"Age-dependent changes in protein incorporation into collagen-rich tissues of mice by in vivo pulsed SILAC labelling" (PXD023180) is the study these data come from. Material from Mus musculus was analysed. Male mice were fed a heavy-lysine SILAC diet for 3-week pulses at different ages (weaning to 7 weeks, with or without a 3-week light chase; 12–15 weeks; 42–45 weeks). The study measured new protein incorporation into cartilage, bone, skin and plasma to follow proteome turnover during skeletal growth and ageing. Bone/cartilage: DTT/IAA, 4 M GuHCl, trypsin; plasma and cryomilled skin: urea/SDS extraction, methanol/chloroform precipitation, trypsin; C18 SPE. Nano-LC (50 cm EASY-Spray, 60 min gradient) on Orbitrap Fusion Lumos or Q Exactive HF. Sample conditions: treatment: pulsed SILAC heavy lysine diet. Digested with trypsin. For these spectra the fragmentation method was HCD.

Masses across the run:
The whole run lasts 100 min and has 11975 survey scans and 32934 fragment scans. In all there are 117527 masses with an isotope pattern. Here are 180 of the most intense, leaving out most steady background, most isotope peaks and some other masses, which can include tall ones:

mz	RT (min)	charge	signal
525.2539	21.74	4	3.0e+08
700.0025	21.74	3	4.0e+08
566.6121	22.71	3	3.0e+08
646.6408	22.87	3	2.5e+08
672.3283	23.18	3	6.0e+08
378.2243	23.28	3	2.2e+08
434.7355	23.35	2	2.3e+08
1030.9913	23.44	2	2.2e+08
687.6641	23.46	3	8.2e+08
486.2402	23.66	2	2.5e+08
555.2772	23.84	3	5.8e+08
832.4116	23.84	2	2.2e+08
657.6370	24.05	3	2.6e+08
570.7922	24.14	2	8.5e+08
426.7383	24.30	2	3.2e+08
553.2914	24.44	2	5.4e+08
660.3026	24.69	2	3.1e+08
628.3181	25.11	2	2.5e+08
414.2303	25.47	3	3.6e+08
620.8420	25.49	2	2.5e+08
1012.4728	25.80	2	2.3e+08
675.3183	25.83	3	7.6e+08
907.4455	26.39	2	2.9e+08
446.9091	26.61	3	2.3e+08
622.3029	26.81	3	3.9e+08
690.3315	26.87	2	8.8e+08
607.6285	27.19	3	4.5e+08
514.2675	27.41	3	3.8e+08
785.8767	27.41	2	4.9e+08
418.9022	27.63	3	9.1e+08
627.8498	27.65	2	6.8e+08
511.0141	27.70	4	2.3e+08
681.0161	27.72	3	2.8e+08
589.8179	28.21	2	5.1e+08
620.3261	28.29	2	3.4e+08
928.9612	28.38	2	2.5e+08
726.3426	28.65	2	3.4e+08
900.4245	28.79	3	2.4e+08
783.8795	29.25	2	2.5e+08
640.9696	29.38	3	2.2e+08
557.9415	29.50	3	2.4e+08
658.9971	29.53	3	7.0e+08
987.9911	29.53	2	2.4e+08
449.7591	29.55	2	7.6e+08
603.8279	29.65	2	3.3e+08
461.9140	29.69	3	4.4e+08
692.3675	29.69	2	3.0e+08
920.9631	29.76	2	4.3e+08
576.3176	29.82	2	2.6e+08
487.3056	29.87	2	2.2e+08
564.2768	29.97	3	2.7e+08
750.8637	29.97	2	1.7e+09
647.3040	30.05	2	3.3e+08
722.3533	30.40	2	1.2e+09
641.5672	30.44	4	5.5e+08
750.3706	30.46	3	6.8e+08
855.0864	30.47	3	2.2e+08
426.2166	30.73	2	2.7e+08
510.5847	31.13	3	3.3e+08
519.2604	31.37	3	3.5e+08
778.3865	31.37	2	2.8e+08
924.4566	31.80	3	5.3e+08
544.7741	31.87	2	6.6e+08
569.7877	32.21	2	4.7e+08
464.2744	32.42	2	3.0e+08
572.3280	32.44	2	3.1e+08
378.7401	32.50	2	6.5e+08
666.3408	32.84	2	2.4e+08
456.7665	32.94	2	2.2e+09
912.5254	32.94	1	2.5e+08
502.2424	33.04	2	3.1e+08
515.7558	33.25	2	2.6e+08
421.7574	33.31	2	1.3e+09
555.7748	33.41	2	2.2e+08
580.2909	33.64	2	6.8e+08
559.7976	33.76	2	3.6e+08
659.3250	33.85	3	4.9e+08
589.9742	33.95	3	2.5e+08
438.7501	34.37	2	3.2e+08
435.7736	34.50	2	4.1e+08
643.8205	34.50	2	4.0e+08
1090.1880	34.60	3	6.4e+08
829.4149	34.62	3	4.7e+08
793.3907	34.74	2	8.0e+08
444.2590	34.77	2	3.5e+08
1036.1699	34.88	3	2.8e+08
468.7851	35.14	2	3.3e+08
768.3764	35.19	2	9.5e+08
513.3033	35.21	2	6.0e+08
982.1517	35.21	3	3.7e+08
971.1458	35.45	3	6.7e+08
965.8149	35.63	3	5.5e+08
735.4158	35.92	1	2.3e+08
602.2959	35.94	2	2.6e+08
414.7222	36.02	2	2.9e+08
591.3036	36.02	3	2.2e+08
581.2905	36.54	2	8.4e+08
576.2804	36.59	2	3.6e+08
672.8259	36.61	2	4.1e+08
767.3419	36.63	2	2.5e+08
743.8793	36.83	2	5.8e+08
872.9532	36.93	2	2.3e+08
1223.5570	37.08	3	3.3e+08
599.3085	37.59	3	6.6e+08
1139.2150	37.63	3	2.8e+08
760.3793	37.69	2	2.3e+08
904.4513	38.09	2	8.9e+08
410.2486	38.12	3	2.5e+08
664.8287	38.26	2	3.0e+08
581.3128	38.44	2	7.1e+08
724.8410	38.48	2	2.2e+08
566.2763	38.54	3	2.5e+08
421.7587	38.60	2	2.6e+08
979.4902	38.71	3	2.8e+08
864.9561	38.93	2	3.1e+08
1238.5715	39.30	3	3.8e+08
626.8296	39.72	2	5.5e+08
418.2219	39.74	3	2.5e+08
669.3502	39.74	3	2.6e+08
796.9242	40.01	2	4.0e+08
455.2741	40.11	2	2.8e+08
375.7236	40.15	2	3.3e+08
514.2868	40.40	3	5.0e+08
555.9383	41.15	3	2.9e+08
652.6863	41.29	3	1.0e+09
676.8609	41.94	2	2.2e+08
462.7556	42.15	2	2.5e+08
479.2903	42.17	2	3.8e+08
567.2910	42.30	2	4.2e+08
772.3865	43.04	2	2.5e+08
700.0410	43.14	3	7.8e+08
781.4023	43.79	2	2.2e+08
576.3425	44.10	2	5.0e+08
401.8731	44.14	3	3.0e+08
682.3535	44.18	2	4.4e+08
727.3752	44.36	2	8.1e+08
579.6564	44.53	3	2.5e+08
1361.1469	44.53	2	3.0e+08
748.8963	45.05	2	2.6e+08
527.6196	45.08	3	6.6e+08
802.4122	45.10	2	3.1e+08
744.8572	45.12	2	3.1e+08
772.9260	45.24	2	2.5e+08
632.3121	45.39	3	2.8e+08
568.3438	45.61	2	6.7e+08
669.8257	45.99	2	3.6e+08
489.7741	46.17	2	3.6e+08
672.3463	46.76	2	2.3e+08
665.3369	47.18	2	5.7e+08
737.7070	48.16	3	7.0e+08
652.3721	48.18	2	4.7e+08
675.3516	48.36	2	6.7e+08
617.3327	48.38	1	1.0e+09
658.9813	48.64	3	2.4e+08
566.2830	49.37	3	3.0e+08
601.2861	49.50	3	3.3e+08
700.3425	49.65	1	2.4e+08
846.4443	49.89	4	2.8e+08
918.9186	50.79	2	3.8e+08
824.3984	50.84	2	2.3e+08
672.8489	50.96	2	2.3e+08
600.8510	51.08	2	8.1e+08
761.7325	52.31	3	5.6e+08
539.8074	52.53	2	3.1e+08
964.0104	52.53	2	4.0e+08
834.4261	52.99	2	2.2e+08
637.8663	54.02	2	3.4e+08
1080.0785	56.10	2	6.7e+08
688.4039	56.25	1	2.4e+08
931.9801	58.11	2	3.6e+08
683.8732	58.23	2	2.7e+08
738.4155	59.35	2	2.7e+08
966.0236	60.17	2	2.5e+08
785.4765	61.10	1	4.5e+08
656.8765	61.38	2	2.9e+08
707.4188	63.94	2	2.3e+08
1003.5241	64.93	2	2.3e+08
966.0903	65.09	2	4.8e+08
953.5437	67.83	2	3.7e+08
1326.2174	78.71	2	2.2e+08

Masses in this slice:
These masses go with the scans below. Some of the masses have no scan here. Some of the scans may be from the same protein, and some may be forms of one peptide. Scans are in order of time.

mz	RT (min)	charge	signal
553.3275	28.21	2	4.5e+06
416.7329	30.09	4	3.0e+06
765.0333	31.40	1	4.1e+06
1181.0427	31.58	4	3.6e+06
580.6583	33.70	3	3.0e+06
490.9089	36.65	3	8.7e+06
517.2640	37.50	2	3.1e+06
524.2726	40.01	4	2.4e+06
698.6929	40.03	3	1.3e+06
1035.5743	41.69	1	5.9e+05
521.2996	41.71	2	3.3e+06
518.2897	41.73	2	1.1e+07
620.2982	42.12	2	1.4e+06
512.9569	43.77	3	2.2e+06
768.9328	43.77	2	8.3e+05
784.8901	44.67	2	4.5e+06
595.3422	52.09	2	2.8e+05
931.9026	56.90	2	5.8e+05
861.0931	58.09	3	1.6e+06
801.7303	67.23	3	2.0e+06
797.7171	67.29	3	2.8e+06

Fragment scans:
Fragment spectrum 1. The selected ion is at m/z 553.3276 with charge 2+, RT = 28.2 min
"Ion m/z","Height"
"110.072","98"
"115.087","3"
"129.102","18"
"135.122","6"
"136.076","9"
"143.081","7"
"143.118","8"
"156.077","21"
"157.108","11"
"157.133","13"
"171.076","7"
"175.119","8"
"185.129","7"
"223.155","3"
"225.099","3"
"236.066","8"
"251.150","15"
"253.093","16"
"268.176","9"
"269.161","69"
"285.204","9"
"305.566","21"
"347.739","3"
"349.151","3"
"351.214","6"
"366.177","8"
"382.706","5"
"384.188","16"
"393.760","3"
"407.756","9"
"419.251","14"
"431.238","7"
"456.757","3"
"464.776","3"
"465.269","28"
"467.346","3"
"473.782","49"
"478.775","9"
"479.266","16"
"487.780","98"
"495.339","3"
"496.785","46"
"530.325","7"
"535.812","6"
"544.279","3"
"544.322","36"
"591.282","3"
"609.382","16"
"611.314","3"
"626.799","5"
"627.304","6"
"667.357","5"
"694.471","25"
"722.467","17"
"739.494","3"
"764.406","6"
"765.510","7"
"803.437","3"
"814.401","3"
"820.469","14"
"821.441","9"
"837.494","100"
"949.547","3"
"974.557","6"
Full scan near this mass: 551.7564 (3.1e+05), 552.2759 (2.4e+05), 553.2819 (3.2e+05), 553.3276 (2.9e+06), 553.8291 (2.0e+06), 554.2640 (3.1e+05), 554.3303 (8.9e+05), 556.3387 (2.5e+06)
Peptide matches:
  RKPLNIDHL (prob. 0.99)
Source protein: Troponin T, fast skeletal muscle (Tnnt3, Q9QZ47)
Peak identities:
110.07: imm. H
225.10: DH-28 internal
251.15: y2-18
253.09: DH internal
268.18: b2-17
269.16: y2
285.20: b2
366.18: y3-18
384.19: y3
419.25: b7^2
467.35: a4
478.78: b8-18^2
479.27: y4-18
487.78: b8^2
495.34: b4
544.32: p-18^2
609.38: b5
611.31: y5
694.47: a6
722.47: b6
803.44: y7-18
820.47: b7-17
837.49: b7
949.55: y8
974.56: b8

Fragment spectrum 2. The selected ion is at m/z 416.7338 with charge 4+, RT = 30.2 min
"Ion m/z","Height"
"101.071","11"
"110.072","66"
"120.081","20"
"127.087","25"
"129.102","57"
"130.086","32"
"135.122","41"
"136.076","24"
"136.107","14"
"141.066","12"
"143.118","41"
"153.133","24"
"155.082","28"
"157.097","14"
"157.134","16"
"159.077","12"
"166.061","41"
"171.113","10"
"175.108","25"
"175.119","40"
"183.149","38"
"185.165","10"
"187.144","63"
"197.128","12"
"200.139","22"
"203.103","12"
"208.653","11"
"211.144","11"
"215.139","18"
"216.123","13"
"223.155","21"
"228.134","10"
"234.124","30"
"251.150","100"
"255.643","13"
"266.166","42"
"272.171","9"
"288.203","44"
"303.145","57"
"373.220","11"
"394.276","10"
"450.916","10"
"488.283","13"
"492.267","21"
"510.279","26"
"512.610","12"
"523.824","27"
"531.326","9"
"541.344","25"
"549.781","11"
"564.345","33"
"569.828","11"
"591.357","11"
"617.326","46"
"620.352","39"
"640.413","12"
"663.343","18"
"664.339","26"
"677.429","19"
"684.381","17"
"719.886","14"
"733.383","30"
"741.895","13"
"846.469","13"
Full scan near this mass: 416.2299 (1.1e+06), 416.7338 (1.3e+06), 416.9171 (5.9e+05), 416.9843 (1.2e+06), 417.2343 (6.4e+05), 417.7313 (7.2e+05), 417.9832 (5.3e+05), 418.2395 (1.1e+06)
Peptide matches:
  KPLNIDHLSDDKLR (prob. 0.99)
Source protein: Troponin T, fast skeletal muscle (Tnnt3, Q9QZ47)
Peak identities:
110.07: imm. H
175.12: y1
200.14: y3-17^2
208.65: y3^2
216.12: y5^3
266.17: y4^2
288.20: y2
492.27: y8^2
512.61: y13^3
531.33: y4
549.78: y9^2
663.34: y11^2
719.89: y12^2
733.38: y6
846.47: y7

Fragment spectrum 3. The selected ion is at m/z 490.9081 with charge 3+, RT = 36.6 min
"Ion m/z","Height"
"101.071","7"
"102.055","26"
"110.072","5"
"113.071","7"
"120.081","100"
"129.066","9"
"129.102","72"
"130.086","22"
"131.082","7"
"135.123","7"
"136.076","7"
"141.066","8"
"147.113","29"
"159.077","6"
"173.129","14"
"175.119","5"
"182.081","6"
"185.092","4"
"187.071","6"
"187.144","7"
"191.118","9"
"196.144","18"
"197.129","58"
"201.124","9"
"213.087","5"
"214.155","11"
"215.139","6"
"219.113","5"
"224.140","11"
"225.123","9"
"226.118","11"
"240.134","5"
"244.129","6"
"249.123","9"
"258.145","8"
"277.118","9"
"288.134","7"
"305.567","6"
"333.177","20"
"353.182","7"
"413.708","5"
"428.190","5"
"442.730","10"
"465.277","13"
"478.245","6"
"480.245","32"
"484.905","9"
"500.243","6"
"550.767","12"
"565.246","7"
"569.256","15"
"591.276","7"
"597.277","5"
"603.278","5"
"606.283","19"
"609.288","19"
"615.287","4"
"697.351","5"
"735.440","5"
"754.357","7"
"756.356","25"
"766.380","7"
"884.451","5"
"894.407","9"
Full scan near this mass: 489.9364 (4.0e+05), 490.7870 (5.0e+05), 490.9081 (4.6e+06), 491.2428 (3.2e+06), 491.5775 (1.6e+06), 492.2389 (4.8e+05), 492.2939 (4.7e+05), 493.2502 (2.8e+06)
Peptide matches:
  QLETDKFEFGEK (prob. 0.99)
Source protein: Troponin T, fast skeletal muscle (Tnnt3, Q9QZ47)
Peak identities:
101.07: a1
102.06: imm. E
120.08: imm. F
129.10: y1-18
130.09: y1-17
147.11: y1
159.08: GE-28 internal
187.07: GE internal
214.16: a2
224.14: b2-18
225.12: b2-17
244.13: DK internal
249.12: FE-28 internal
258.15: y2-18
277.12: FE internal
333.18: y3
353.18: b3-18
442.73: y7^2
480.25: y4
484.91: p-18^3
500.24: y8^2
550.77: y9^2
569.26: b5-18
591.28: y5-18
606.28: y10-18^2
609.29: y5
615.29: y10^2
697.35: b6-18
756.36: y6
884.45: y7

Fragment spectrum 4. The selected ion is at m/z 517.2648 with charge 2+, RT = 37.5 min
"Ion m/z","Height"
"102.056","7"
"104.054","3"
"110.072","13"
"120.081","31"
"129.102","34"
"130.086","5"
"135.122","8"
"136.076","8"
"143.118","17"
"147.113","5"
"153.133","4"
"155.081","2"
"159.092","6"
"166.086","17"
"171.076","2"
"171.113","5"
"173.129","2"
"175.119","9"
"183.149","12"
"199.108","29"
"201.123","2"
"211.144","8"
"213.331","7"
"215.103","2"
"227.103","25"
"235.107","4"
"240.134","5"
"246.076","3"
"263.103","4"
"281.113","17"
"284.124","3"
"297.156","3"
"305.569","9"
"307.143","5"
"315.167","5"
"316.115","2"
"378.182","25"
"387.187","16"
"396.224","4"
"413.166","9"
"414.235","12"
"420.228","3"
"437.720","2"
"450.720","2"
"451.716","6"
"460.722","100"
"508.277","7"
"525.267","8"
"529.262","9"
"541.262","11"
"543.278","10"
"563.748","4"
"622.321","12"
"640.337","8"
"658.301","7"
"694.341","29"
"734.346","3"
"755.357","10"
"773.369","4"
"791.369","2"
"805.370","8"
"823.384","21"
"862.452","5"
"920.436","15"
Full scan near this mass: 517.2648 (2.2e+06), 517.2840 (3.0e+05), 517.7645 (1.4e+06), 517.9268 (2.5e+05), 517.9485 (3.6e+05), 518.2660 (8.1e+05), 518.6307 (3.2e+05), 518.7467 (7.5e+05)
Peptide matches:
  IPEGEKVDF (prob. 0.99)
Source protein: Troponin T, fast skeletal muscle (Tnnt3, Q9QZ47)
Peak identities:
102.06: imm. E
120.08: imm. F
166.09: y1
183.15: a2
199.11: PE-28 internal
211.14: b2
215.10: VD internal
227.10: PE internal
263.10: y2-18
281.11: y2
284.12: PEG internal
297.16: GEK-18 internal
315.17: GEK internal
316.12: EGE internal
413.17: PEGE internal
414.24: GEKV internal
451.72: y8-18^2
460.72: y8^2
508.28: y4
541.26: PEGEK internal
694.34: y6
805.37: y7-18
823.38: y7
920.44: y8

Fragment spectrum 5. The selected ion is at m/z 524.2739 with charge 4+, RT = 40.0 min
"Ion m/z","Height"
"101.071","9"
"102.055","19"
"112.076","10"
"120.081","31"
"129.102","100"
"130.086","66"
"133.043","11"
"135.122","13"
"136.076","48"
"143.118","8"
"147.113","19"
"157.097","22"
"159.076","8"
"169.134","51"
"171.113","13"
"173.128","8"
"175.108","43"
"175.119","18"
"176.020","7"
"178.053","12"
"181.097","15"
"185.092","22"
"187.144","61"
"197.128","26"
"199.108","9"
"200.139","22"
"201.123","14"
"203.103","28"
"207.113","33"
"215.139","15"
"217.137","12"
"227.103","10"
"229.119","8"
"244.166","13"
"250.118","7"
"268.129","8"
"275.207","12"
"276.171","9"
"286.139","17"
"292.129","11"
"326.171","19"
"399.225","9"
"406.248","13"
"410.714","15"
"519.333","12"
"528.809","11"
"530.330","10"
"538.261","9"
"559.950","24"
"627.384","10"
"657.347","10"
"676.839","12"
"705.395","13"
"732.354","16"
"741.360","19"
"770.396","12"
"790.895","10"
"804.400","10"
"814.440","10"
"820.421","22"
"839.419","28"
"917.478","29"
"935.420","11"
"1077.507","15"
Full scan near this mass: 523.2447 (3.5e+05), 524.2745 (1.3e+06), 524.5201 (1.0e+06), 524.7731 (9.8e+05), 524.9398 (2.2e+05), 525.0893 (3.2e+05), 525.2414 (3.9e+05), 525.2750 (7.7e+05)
Peptide matches:
  TTTLPVEFKC(+57.02)PDGEIMKK (prob. 0.90)
Source protein: CCN family member 2 (Ccn2, P29268)
Peak identities:
102.06: imm. E
120.08: imm. F
129.10: y1-18
130.09: y1-17
133.04: imm. C(cam)
147.11: y1
175.11: a2
185.09: b2-18
203.10: b2
275.21: y2
286.14: b3-18
326.17: PVE internal
399.23: b4-18
406.25: y3
410.71: y7^2
519.33: y4
559.95: y14^3
676.84: y11^2
705.40: y6
732.35: y12-18^2
741.36: y12^2
790.90: y13^2
820.42: y7
839.42: y14^2
917.48: y8
1077.51: y9

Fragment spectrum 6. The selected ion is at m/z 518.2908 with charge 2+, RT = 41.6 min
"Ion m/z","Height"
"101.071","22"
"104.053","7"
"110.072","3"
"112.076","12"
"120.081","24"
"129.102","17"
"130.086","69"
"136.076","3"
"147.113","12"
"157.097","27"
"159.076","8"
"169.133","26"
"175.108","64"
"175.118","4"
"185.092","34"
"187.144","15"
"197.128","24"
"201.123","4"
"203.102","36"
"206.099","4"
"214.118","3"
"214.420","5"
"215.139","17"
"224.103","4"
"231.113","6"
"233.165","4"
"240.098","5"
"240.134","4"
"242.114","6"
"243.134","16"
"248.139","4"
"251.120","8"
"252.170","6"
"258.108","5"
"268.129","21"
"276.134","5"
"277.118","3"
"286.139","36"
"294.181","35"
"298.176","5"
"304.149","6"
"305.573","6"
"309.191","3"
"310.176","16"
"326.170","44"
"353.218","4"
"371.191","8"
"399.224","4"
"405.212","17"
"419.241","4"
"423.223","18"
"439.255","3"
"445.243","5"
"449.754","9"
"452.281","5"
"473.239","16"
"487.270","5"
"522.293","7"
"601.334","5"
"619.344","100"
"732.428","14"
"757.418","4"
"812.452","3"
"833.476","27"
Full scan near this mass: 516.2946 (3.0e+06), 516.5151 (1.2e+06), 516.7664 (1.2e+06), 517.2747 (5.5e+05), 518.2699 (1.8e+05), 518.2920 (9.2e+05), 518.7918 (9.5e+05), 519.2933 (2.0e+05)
Compared with scan 5, this peptide measures about 1058.50 Da lighter. Shared peaks include that scan's b2 and y1. Moved by the same mass, divided by the ion's charge: scan 5's y14^2 to 310.18 (y5^2 here).
Peptide matches:
  TTTLPVEFK (prob. 0.99)
Source protein: CCN family member 2 (Ccn2, P29268)
Peak identities:
120.08: imm. F
129.10: y1-18
130.09: y1-17
147.11: y1
169.13: PV-28 internal
175.11: a2
185.09: b2-18
187.14: TL-28 internal
197.13: PV internal
203.10: b2
215.14: TL internal
277.12: EF internal
286.14: b3-18
294.18: y2
304.15: b3
310.18: y5^2
326.17: PVE internal
399.22: b4-18
405.21: y3-18
423.22: y3
439.26: LPVE internal
473.24: PVEF internal
522.29: y4
601.33: y5-18
619.34: y5
732.43: y6
833.48: y7

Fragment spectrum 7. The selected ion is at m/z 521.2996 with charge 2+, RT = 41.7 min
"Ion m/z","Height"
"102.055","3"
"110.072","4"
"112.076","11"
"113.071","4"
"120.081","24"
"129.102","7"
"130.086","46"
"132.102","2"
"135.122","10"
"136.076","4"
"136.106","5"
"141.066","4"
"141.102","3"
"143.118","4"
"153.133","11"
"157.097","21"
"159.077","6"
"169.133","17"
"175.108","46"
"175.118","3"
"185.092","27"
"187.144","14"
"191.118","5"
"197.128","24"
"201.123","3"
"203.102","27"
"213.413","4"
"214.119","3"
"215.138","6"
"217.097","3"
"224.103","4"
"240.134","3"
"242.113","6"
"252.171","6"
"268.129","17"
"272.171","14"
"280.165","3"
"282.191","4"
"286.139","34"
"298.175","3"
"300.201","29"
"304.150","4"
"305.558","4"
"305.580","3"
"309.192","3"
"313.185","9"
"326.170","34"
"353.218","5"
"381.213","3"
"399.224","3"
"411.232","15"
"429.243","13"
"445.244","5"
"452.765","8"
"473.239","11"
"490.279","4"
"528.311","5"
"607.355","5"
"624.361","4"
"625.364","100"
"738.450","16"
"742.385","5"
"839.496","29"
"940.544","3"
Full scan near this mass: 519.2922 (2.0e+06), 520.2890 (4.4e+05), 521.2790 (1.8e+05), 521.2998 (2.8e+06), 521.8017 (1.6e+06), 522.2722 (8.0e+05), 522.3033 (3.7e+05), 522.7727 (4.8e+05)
Compared with scan 6, the neutral mass is about 6.02 Da heavier. Shared peaks include that scan's b2 and b3. Shifted by that mass: scan 6's y1 to 153.13, y2 to 300.20, y3 to 429.24, y4 to 528.31, y5 to 625.36.
Peptide matches:
  TTTLPVEFK(+6.02) (prob. 0.99)
Source protein: CCN family member 2 (Ccn2, P29268)
Peak identities:
102.06: imm. E
120.08: imm. F
135.12: y1-18
136.11: y1-17
153.13: y1
169.13: PV-28 internal
175.11: a2
185.09: b2-18
187.14: TL-28 internal
197.13: PV internal
203.10: b2
215.14: TL internal
282.19: y2-18
286.14: b3-18
300.20: y2
304.15: b3
313.19: y5^2
326.17: PVE internal
399.22: b4-18
411.23: y3-18
429.24: y3
473.24: PVEF internal
528.31: y4
607.36: y5-18
625.36: y5
738.45: y6
839.50: y7
940.54: y8

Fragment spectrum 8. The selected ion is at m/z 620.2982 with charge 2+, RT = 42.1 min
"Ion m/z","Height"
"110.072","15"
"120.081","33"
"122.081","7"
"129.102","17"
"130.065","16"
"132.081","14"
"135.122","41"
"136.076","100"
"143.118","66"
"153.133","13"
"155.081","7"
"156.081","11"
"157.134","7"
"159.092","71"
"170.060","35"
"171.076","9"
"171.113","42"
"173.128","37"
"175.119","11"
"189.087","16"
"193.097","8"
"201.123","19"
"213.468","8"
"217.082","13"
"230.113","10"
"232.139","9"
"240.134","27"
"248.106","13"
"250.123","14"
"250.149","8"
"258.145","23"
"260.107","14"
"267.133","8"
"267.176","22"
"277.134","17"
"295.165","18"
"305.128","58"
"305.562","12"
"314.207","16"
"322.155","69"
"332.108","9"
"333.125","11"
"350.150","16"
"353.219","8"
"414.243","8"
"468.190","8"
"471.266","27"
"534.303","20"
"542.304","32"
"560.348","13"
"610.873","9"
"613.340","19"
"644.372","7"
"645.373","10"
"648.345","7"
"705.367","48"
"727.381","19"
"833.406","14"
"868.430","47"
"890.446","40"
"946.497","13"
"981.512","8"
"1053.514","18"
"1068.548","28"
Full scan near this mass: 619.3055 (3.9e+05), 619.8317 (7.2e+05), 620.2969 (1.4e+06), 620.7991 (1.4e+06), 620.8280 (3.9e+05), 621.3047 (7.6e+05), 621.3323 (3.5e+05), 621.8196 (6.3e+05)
Peptide matches:
  WYYNAAGFNK(+6.02) (prob. 0.99)
Source protein: Cytochrome b-c1 complex subunit 7 (Uqcrb, Q9D855)
Peak identities:
120.08: imm. F
135.12: y1-18
136.08: imm. Y
153.13: y1
159.09: imm. W
250.15: y2-17
267.18: y2
322.16: a2
350.15: b2
414.24: y3
471.27: y4
542.30: y5
613.34: y6
727.38: y7
890.45: y8
1053.51: y9

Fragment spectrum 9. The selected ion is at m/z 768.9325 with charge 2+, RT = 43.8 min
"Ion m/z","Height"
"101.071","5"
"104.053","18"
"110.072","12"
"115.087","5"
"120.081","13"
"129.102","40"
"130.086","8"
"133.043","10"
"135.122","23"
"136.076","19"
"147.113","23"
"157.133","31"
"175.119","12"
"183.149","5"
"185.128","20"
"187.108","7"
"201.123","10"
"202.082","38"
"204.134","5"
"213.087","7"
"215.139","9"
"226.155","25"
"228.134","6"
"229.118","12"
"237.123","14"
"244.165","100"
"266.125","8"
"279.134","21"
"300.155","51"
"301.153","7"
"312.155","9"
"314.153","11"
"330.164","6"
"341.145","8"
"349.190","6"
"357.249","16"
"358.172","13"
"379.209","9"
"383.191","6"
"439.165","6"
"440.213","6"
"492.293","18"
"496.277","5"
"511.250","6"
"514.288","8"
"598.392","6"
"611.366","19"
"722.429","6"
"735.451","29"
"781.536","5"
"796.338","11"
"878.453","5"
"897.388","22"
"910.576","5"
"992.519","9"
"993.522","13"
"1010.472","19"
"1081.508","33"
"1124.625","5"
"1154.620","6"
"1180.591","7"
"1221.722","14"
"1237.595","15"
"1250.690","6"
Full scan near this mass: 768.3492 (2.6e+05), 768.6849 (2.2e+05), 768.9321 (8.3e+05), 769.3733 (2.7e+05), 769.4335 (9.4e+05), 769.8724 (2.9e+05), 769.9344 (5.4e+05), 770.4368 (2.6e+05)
Peptide matches:
  ALDLTMR(+0.98)HQILPK (prob. 0.90)
Source protein: Cytochrome b-c1 complex subunit 7 (Uqcrb, Q9D855)
Peak identities:
101.07: imm. Q
104.05: imm. M
110.07: imm. H
129.10: y1-18
130.09: y1-17
147.11: y1
157.13: a2
185.13: b2
226.16: y2-18
244.17: y2
300.16: b3
312.16: DLT-18 internal
330.16: DLT internal
357.25: y3
379.21: HQI internal
492.29: HQIL internal
496.28: b5-18
514.29: b5
598.39: y5
735.45: y6
1124.63: y9

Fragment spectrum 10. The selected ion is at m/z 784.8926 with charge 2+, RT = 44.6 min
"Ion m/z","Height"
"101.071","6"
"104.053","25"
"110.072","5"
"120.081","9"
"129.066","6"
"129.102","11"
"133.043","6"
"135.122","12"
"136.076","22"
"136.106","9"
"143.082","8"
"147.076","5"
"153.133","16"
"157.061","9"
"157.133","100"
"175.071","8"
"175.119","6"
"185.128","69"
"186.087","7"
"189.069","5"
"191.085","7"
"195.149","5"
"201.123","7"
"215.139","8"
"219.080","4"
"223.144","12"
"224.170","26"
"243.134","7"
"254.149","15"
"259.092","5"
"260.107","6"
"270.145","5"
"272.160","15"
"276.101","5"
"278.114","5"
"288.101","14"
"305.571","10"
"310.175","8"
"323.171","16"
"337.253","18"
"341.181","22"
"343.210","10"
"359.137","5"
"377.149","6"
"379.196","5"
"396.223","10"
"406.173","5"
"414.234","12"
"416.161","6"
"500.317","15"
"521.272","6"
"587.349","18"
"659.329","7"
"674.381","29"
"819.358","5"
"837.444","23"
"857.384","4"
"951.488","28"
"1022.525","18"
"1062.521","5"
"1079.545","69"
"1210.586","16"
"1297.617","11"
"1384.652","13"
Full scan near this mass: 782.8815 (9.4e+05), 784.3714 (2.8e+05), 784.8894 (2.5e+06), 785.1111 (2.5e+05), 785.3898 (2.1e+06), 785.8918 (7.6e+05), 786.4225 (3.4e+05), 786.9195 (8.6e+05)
Peptide matches:
  ALSSMGANYSSYLAK(+6.02) (prob. 0.99)
Source protein: Troponin T, fast skeletal muscle (Tnnt3, Q9QZ47)
Peak identities:
101.07: GA-28 internal
104.05: imm. M
129.07: GA internal
135.12: y1-18
136.08: imm. Y
136.11: y1-17
147.08: SS-28 internal
153.13: y1
157.06: SS-18 internal
157.13: a2
175.07: SS internal
185.13: b2
186.09: AN internal
189.07: MG internal
191.09: SM-28 internal
201.12: LS internal
219.08: SM internal
224.17: y2
254.15: b3-18
260.11: MGA internal
272.16: b3
276.10: SMG internal
278.11: NY internal
337.25: y3
341.18: b4-18
406.17: GANY internal
500.32: y4
587.35: y5
674.38: y6
837.44: y7
951.49: y8
1022.53: y9
1062.52: y10-17
1079.55: y10
1210.59: y11
1297.62: y12
1384.65: y13

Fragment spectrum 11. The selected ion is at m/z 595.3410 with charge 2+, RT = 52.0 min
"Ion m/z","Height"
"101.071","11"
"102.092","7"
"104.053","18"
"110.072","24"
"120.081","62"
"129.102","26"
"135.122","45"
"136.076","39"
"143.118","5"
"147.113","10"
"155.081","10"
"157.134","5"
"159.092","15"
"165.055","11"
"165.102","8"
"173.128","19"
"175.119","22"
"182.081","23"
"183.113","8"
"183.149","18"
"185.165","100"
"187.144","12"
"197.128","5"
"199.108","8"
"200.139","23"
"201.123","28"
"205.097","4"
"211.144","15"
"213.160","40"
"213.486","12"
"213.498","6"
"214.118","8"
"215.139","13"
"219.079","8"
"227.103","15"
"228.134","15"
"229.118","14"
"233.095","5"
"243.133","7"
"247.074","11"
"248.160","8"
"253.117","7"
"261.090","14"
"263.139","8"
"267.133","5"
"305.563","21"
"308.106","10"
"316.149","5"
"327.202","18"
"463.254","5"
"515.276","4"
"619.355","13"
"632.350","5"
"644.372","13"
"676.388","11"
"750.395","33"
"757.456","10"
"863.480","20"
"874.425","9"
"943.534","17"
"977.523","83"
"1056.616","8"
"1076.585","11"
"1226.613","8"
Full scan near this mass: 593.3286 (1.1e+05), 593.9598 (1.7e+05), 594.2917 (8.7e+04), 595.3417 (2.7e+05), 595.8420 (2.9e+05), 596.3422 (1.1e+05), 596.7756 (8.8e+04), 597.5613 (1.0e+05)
Peptide matches: not identified

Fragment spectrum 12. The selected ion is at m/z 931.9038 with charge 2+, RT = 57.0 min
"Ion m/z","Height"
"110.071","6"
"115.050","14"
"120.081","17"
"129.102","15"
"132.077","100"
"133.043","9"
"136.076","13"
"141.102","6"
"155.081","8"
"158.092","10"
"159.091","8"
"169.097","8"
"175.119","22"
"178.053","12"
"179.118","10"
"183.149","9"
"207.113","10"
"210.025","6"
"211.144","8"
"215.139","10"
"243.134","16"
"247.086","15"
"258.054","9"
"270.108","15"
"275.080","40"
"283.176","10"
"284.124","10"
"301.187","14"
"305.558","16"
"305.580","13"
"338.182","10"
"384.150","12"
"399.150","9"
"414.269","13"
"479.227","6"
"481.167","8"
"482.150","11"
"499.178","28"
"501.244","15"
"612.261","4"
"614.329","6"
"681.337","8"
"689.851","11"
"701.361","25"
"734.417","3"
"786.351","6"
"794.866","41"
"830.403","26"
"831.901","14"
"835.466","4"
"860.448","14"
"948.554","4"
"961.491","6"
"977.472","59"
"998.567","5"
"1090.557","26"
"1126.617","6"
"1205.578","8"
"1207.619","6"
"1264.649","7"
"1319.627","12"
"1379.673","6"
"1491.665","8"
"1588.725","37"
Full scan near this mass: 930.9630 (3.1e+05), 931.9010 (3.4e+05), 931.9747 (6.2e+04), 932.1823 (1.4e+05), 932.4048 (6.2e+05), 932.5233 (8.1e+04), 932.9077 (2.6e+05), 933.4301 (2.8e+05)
Peptide matches:
  NC(+57.02)PGDNDIFESLYYR (prob. 0.99)
Source protein: CCN family member 2 (Ccn2, P29268)
Peak identities:
120.08: imm. F
133.04: imm. C(cam)
136.08: imm. Y
155.08: PG internal
158.09: y1-17
175.12: y1
247.09: a2
258.05: b2-17
270.11: PGD internal
275.08: b2
338.18: y2
384.15: PGDN internal
499.18: PGDND internal
501.24: y3
612.26: PGDNDI internal
614.33: y4
701.36: y5
786.35: y13-17^2
794.87: y13^2
830.40: y6
977.47: y7
1090.56: y8
1205.58: y9
1319.63: y10
1491.67: y12
1588.73: y13

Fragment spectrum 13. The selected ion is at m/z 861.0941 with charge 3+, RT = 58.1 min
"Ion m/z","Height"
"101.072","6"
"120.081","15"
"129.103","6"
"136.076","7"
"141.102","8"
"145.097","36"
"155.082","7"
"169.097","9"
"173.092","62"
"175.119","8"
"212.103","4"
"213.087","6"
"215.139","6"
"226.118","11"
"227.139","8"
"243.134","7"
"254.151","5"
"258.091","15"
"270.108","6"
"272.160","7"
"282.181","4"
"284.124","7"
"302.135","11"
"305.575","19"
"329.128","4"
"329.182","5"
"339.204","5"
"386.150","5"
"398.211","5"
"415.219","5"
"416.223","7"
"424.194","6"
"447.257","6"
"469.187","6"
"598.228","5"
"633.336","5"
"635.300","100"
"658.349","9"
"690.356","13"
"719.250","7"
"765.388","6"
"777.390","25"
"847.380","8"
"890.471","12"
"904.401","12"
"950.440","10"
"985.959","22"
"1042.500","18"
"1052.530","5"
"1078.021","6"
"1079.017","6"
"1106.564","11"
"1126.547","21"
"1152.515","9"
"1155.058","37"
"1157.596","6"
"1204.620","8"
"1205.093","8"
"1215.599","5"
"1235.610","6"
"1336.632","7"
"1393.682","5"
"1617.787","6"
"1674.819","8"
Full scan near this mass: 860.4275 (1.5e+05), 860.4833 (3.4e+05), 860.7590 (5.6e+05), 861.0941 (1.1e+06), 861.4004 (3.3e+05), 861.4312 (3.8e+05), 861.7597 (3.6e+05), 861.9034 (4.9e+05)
Peptide matches:
  TAVGPALAAYRLEDTFGPDPTMMR picked at isotope +1 (prob. 0.99)
Source protein: CCN family member 2 (Ccn2, P29268)
Peak identities:
120.08: imm. F
136.08: imm. Y
141.10: PA-28 internal
145.10: a2
155.08: b2-18
169.10: PA internal
173.09: b2
175.12: y1
213.09: PD internal
215.14: LE-28 internal
226.12: GPA internal
243.13: LE internal
254.15: b3-18
270.11: GPD internal
272.16: b3
282.18: PAL internal
329.18: b4
339.20: GPAL internal
424.19: y7^2
635.30: y5
847.38: y7
904.40: y8
950.44: y16^2
985.96: y17^2
1042.50: y18^2
1078.02: y19^2
1126.55: y20^2
1152.52: y10
1155.06: y21^2

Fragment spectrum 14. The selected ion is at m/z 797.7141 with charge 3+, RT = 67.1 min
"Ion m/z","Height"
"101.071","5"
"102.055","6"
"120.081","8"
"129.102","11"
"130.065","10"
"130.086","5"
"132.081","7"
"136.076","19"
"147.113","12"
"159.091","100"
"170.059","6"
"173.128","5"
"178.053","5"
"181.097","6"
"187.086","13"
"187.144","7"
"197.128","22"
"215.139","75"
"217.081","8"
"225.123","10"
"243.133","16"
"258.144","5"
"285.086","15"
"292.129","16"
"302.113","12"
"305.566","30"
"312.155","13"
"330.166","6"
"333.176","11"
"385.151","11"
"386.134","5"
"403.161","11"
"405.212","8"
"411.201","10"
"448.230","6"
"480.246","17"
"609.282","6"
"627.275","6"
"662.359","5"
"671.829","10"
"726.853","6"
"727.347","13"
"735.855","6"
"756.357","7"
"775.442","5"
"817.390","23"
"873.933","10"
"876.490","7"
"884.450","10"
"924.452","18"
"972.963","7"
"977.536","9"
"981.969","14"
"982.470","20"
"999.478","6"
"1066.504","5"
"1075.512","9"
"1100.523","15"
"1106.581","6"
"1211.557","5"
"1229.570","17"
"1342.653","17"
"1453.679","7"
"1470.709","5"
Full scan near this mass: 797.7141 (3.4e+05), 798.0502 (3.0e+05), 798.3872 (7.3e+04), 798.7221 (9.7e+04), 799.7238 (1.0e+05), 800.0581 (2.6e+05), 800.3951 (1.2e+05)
Compared with scan 3, the neutral mass is about 920.42 Da heavier. Recurring here: that scan's y1, y3, y4, y5, y6 and y7.
Peptide matches:
  ELWDTLYQLETDKFEFGEK (prob. 0.90)
Source protein: Troponin T, fast skeletal muscle (Tnnt3, Q9QZ47)
Peak identities:
101.07: imm. Q
102.06: a1
120.08: imm. F
129.10: y1-18
130.09: y1-17
136.08: imm. Y
147.11: y1
159.09: imm. W
215.14: a2
217.08: DT internal
225.12: b2-18
243.13: b2
258.14: y2-18
292.13: YQ internal
302.11: WD internal
312.16: DTL-18 internal
330.17: DTL internal
333.18: y3
385.15: WDT-18 internal
403.16: WDT internal
405.21: LYQ internal
411.20: b3-18
480.25: y4
609.28: y5
627.28: b5-18
671.83: y11^2
726.85: y12-18^2
727.35: y12-17^2
735.86: y12^2
756.36: y6
817.39: y13^2
873.93: y14^2
884.45: y7
924.45: y15^2
972.96: y16-18^2
981.97: y16^2
982.47: y16^2+i
999.48: y8
1066.50: y17-17^2
1100.52: y9
1211.56: y10-18
1229.57: y10
1342.65: y11
1453.68: y12-17
1470.71: y12

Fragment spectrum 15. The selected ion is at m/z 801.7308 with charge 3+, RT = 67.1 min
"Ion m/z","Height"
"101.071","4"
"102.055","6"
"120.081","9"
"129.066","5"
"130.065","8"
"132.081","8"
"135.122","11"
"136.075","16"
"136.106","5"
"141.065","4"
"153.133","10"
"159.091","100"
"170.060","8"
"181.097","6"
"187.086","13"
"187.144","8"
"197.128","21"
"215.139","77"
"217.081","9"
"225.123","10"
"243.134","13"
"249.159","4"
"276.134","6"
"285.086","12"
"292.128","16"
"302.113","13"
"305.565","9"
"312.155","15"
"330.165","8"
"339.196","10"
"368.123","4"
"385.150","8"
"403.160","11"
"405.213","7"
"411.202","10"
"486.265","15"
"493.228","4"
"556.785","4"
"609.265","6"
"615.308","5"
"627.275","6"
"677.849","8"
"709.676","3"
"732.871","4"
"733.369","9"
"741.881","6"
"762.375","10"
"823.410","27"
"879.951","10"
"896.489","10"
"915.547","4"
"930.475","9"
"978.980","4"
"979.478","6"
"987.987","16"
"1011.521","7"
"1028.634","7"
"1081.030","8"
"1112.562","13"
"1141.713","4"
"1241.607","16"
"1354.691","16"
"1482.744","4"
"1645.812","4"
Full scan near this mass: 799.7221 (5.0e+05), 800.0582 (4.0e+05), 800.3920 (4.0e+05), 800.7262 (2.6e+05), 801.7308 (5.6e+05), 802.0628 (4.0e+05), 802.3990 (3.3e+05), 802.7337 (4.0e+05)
Compared with scan 14, the neutral mass is about 12.05 Da heavier. The peaks in common include scan 14's b2. Shifted by that mass: scan 14's y7 to 896.49, y8 to 1011.52, y9 to 1112.56, y10 to 1241.61, y11 to 1354.69.
Peptide matches:
  ELWDTLYQLETDK(+6.02)FEFGEK(+6.02) (prob. 0.99)
Source protein: Troponin T, fast skeletal muscle (Tnnt3, Q9QZ47)
Peak identities:
101.07: imm. Q
102.06: a1
120.08: imm. F
135.12: y1-18
136.08: imm. Y
136.11: y1-17
153.13: y1
159.09: imm. W
215.14: a2
217.08: DT internal
225.12: b2-18
243.13: b2
292.13: YQ internal
302.11: WD internal
312.16: DTL-18 internal
330.17: DTL internal
339.20: y3
385.15: WDT-18 internal
403.16: WDT internal
405.21: LYQ internal
411.20: b3-18
486.27: y4
493.23: DTLY internal
556.79: y9^2
615.31: y5
627.28: b5-18
677.85: y11^2
732.87: y12-18^2
733.37: y12-17^2
741.88: y12^2
762.38: y6
823.41: y13^2
879.95: y14^2
896.49: y7
930.48: y15^2
978.98: y16-18^2
979.48: y16-17^2
987.99: y16^2
1011.52: y8
1081.03: y17^2
1112.56: y9
1241.61: y10
1354.69: y11
1482.74: y12
1645.81: y13

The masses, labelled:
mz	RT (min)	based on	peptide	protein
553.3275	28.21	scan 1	RKPLNIDHL	Tnnt3
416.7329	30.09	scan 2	KPLNIDHLSDDKLR	Tnnt3
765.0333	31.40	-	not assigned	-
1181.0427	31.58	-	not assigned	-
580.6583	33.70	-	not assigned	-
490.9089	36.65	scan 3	QLETDKFEFGEK	Tnnt3
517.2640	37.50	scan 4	IPEGEKVDF	Tnnt3
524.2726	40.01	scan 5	TTTLPVEFKC(+57.02)PDGEIMKK	Ccn2
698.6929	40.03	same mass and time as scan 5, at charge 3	TTTLPVEFKC(+57.02)PDGEIMKK	Ccn2
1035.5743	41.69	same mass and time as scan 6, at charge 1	TTTLPVEFK	Ccn2
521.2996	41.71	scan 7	TTTLPVEFK(+6.02)	Ccn2
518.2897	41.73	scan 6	TTTLPVEFK	Ccn2
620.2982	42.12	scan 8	WYYNAAGFNK(+6.02)	Uqcrb
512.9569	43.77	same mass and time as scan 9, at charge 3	ALDLTMR(+0.98)HQILPK	Uqcrb
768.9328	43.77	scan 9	ALDLTMR(+0.98)HQILPK	Uqcrb
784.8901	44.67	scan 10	ALSSMGANYSSYLAK(+6.02)	Tnnt3
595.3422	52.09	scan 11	not assigned	-
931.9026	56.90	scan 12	NC(+57.02)PGDNDIFESLYYR	Ccn2
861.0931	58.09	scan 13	TAVGPALAAYRLEDTFGPDPTMMR picked at isotope +1	Ccn2
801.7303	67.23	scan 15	ELWDTLYQLETDK(+6.02)FEFGEK(+6.02)	Tnnt3
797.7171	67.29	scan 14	ELWDTLYQLETDKFEFGEK	Tnnt3

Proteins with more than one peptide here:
- Scans 1, 2, 3, 4, 10, 14 and 15: 6 peptides of Troponin T, fast skeletal muscle (Tnnt3, Q9QZ47). These scans cover residues 62-70, 160-174, 197-211 and 216-234 of its 272 residues.
- Scans 5, 6, 7, 12 and 13: 4 peptides of CCN family member 2 (Ccn2, P29268). These scans cover residues 172-195, 297-314 and 327-341 of its 348 residues.
- Scans 8 and 9: 2 peptides of Cytochrome b-c1 complex subunit 7 (Uqcrb, Q9D855). These scans cover residues 20-29 and 66-78 of its 111 residues.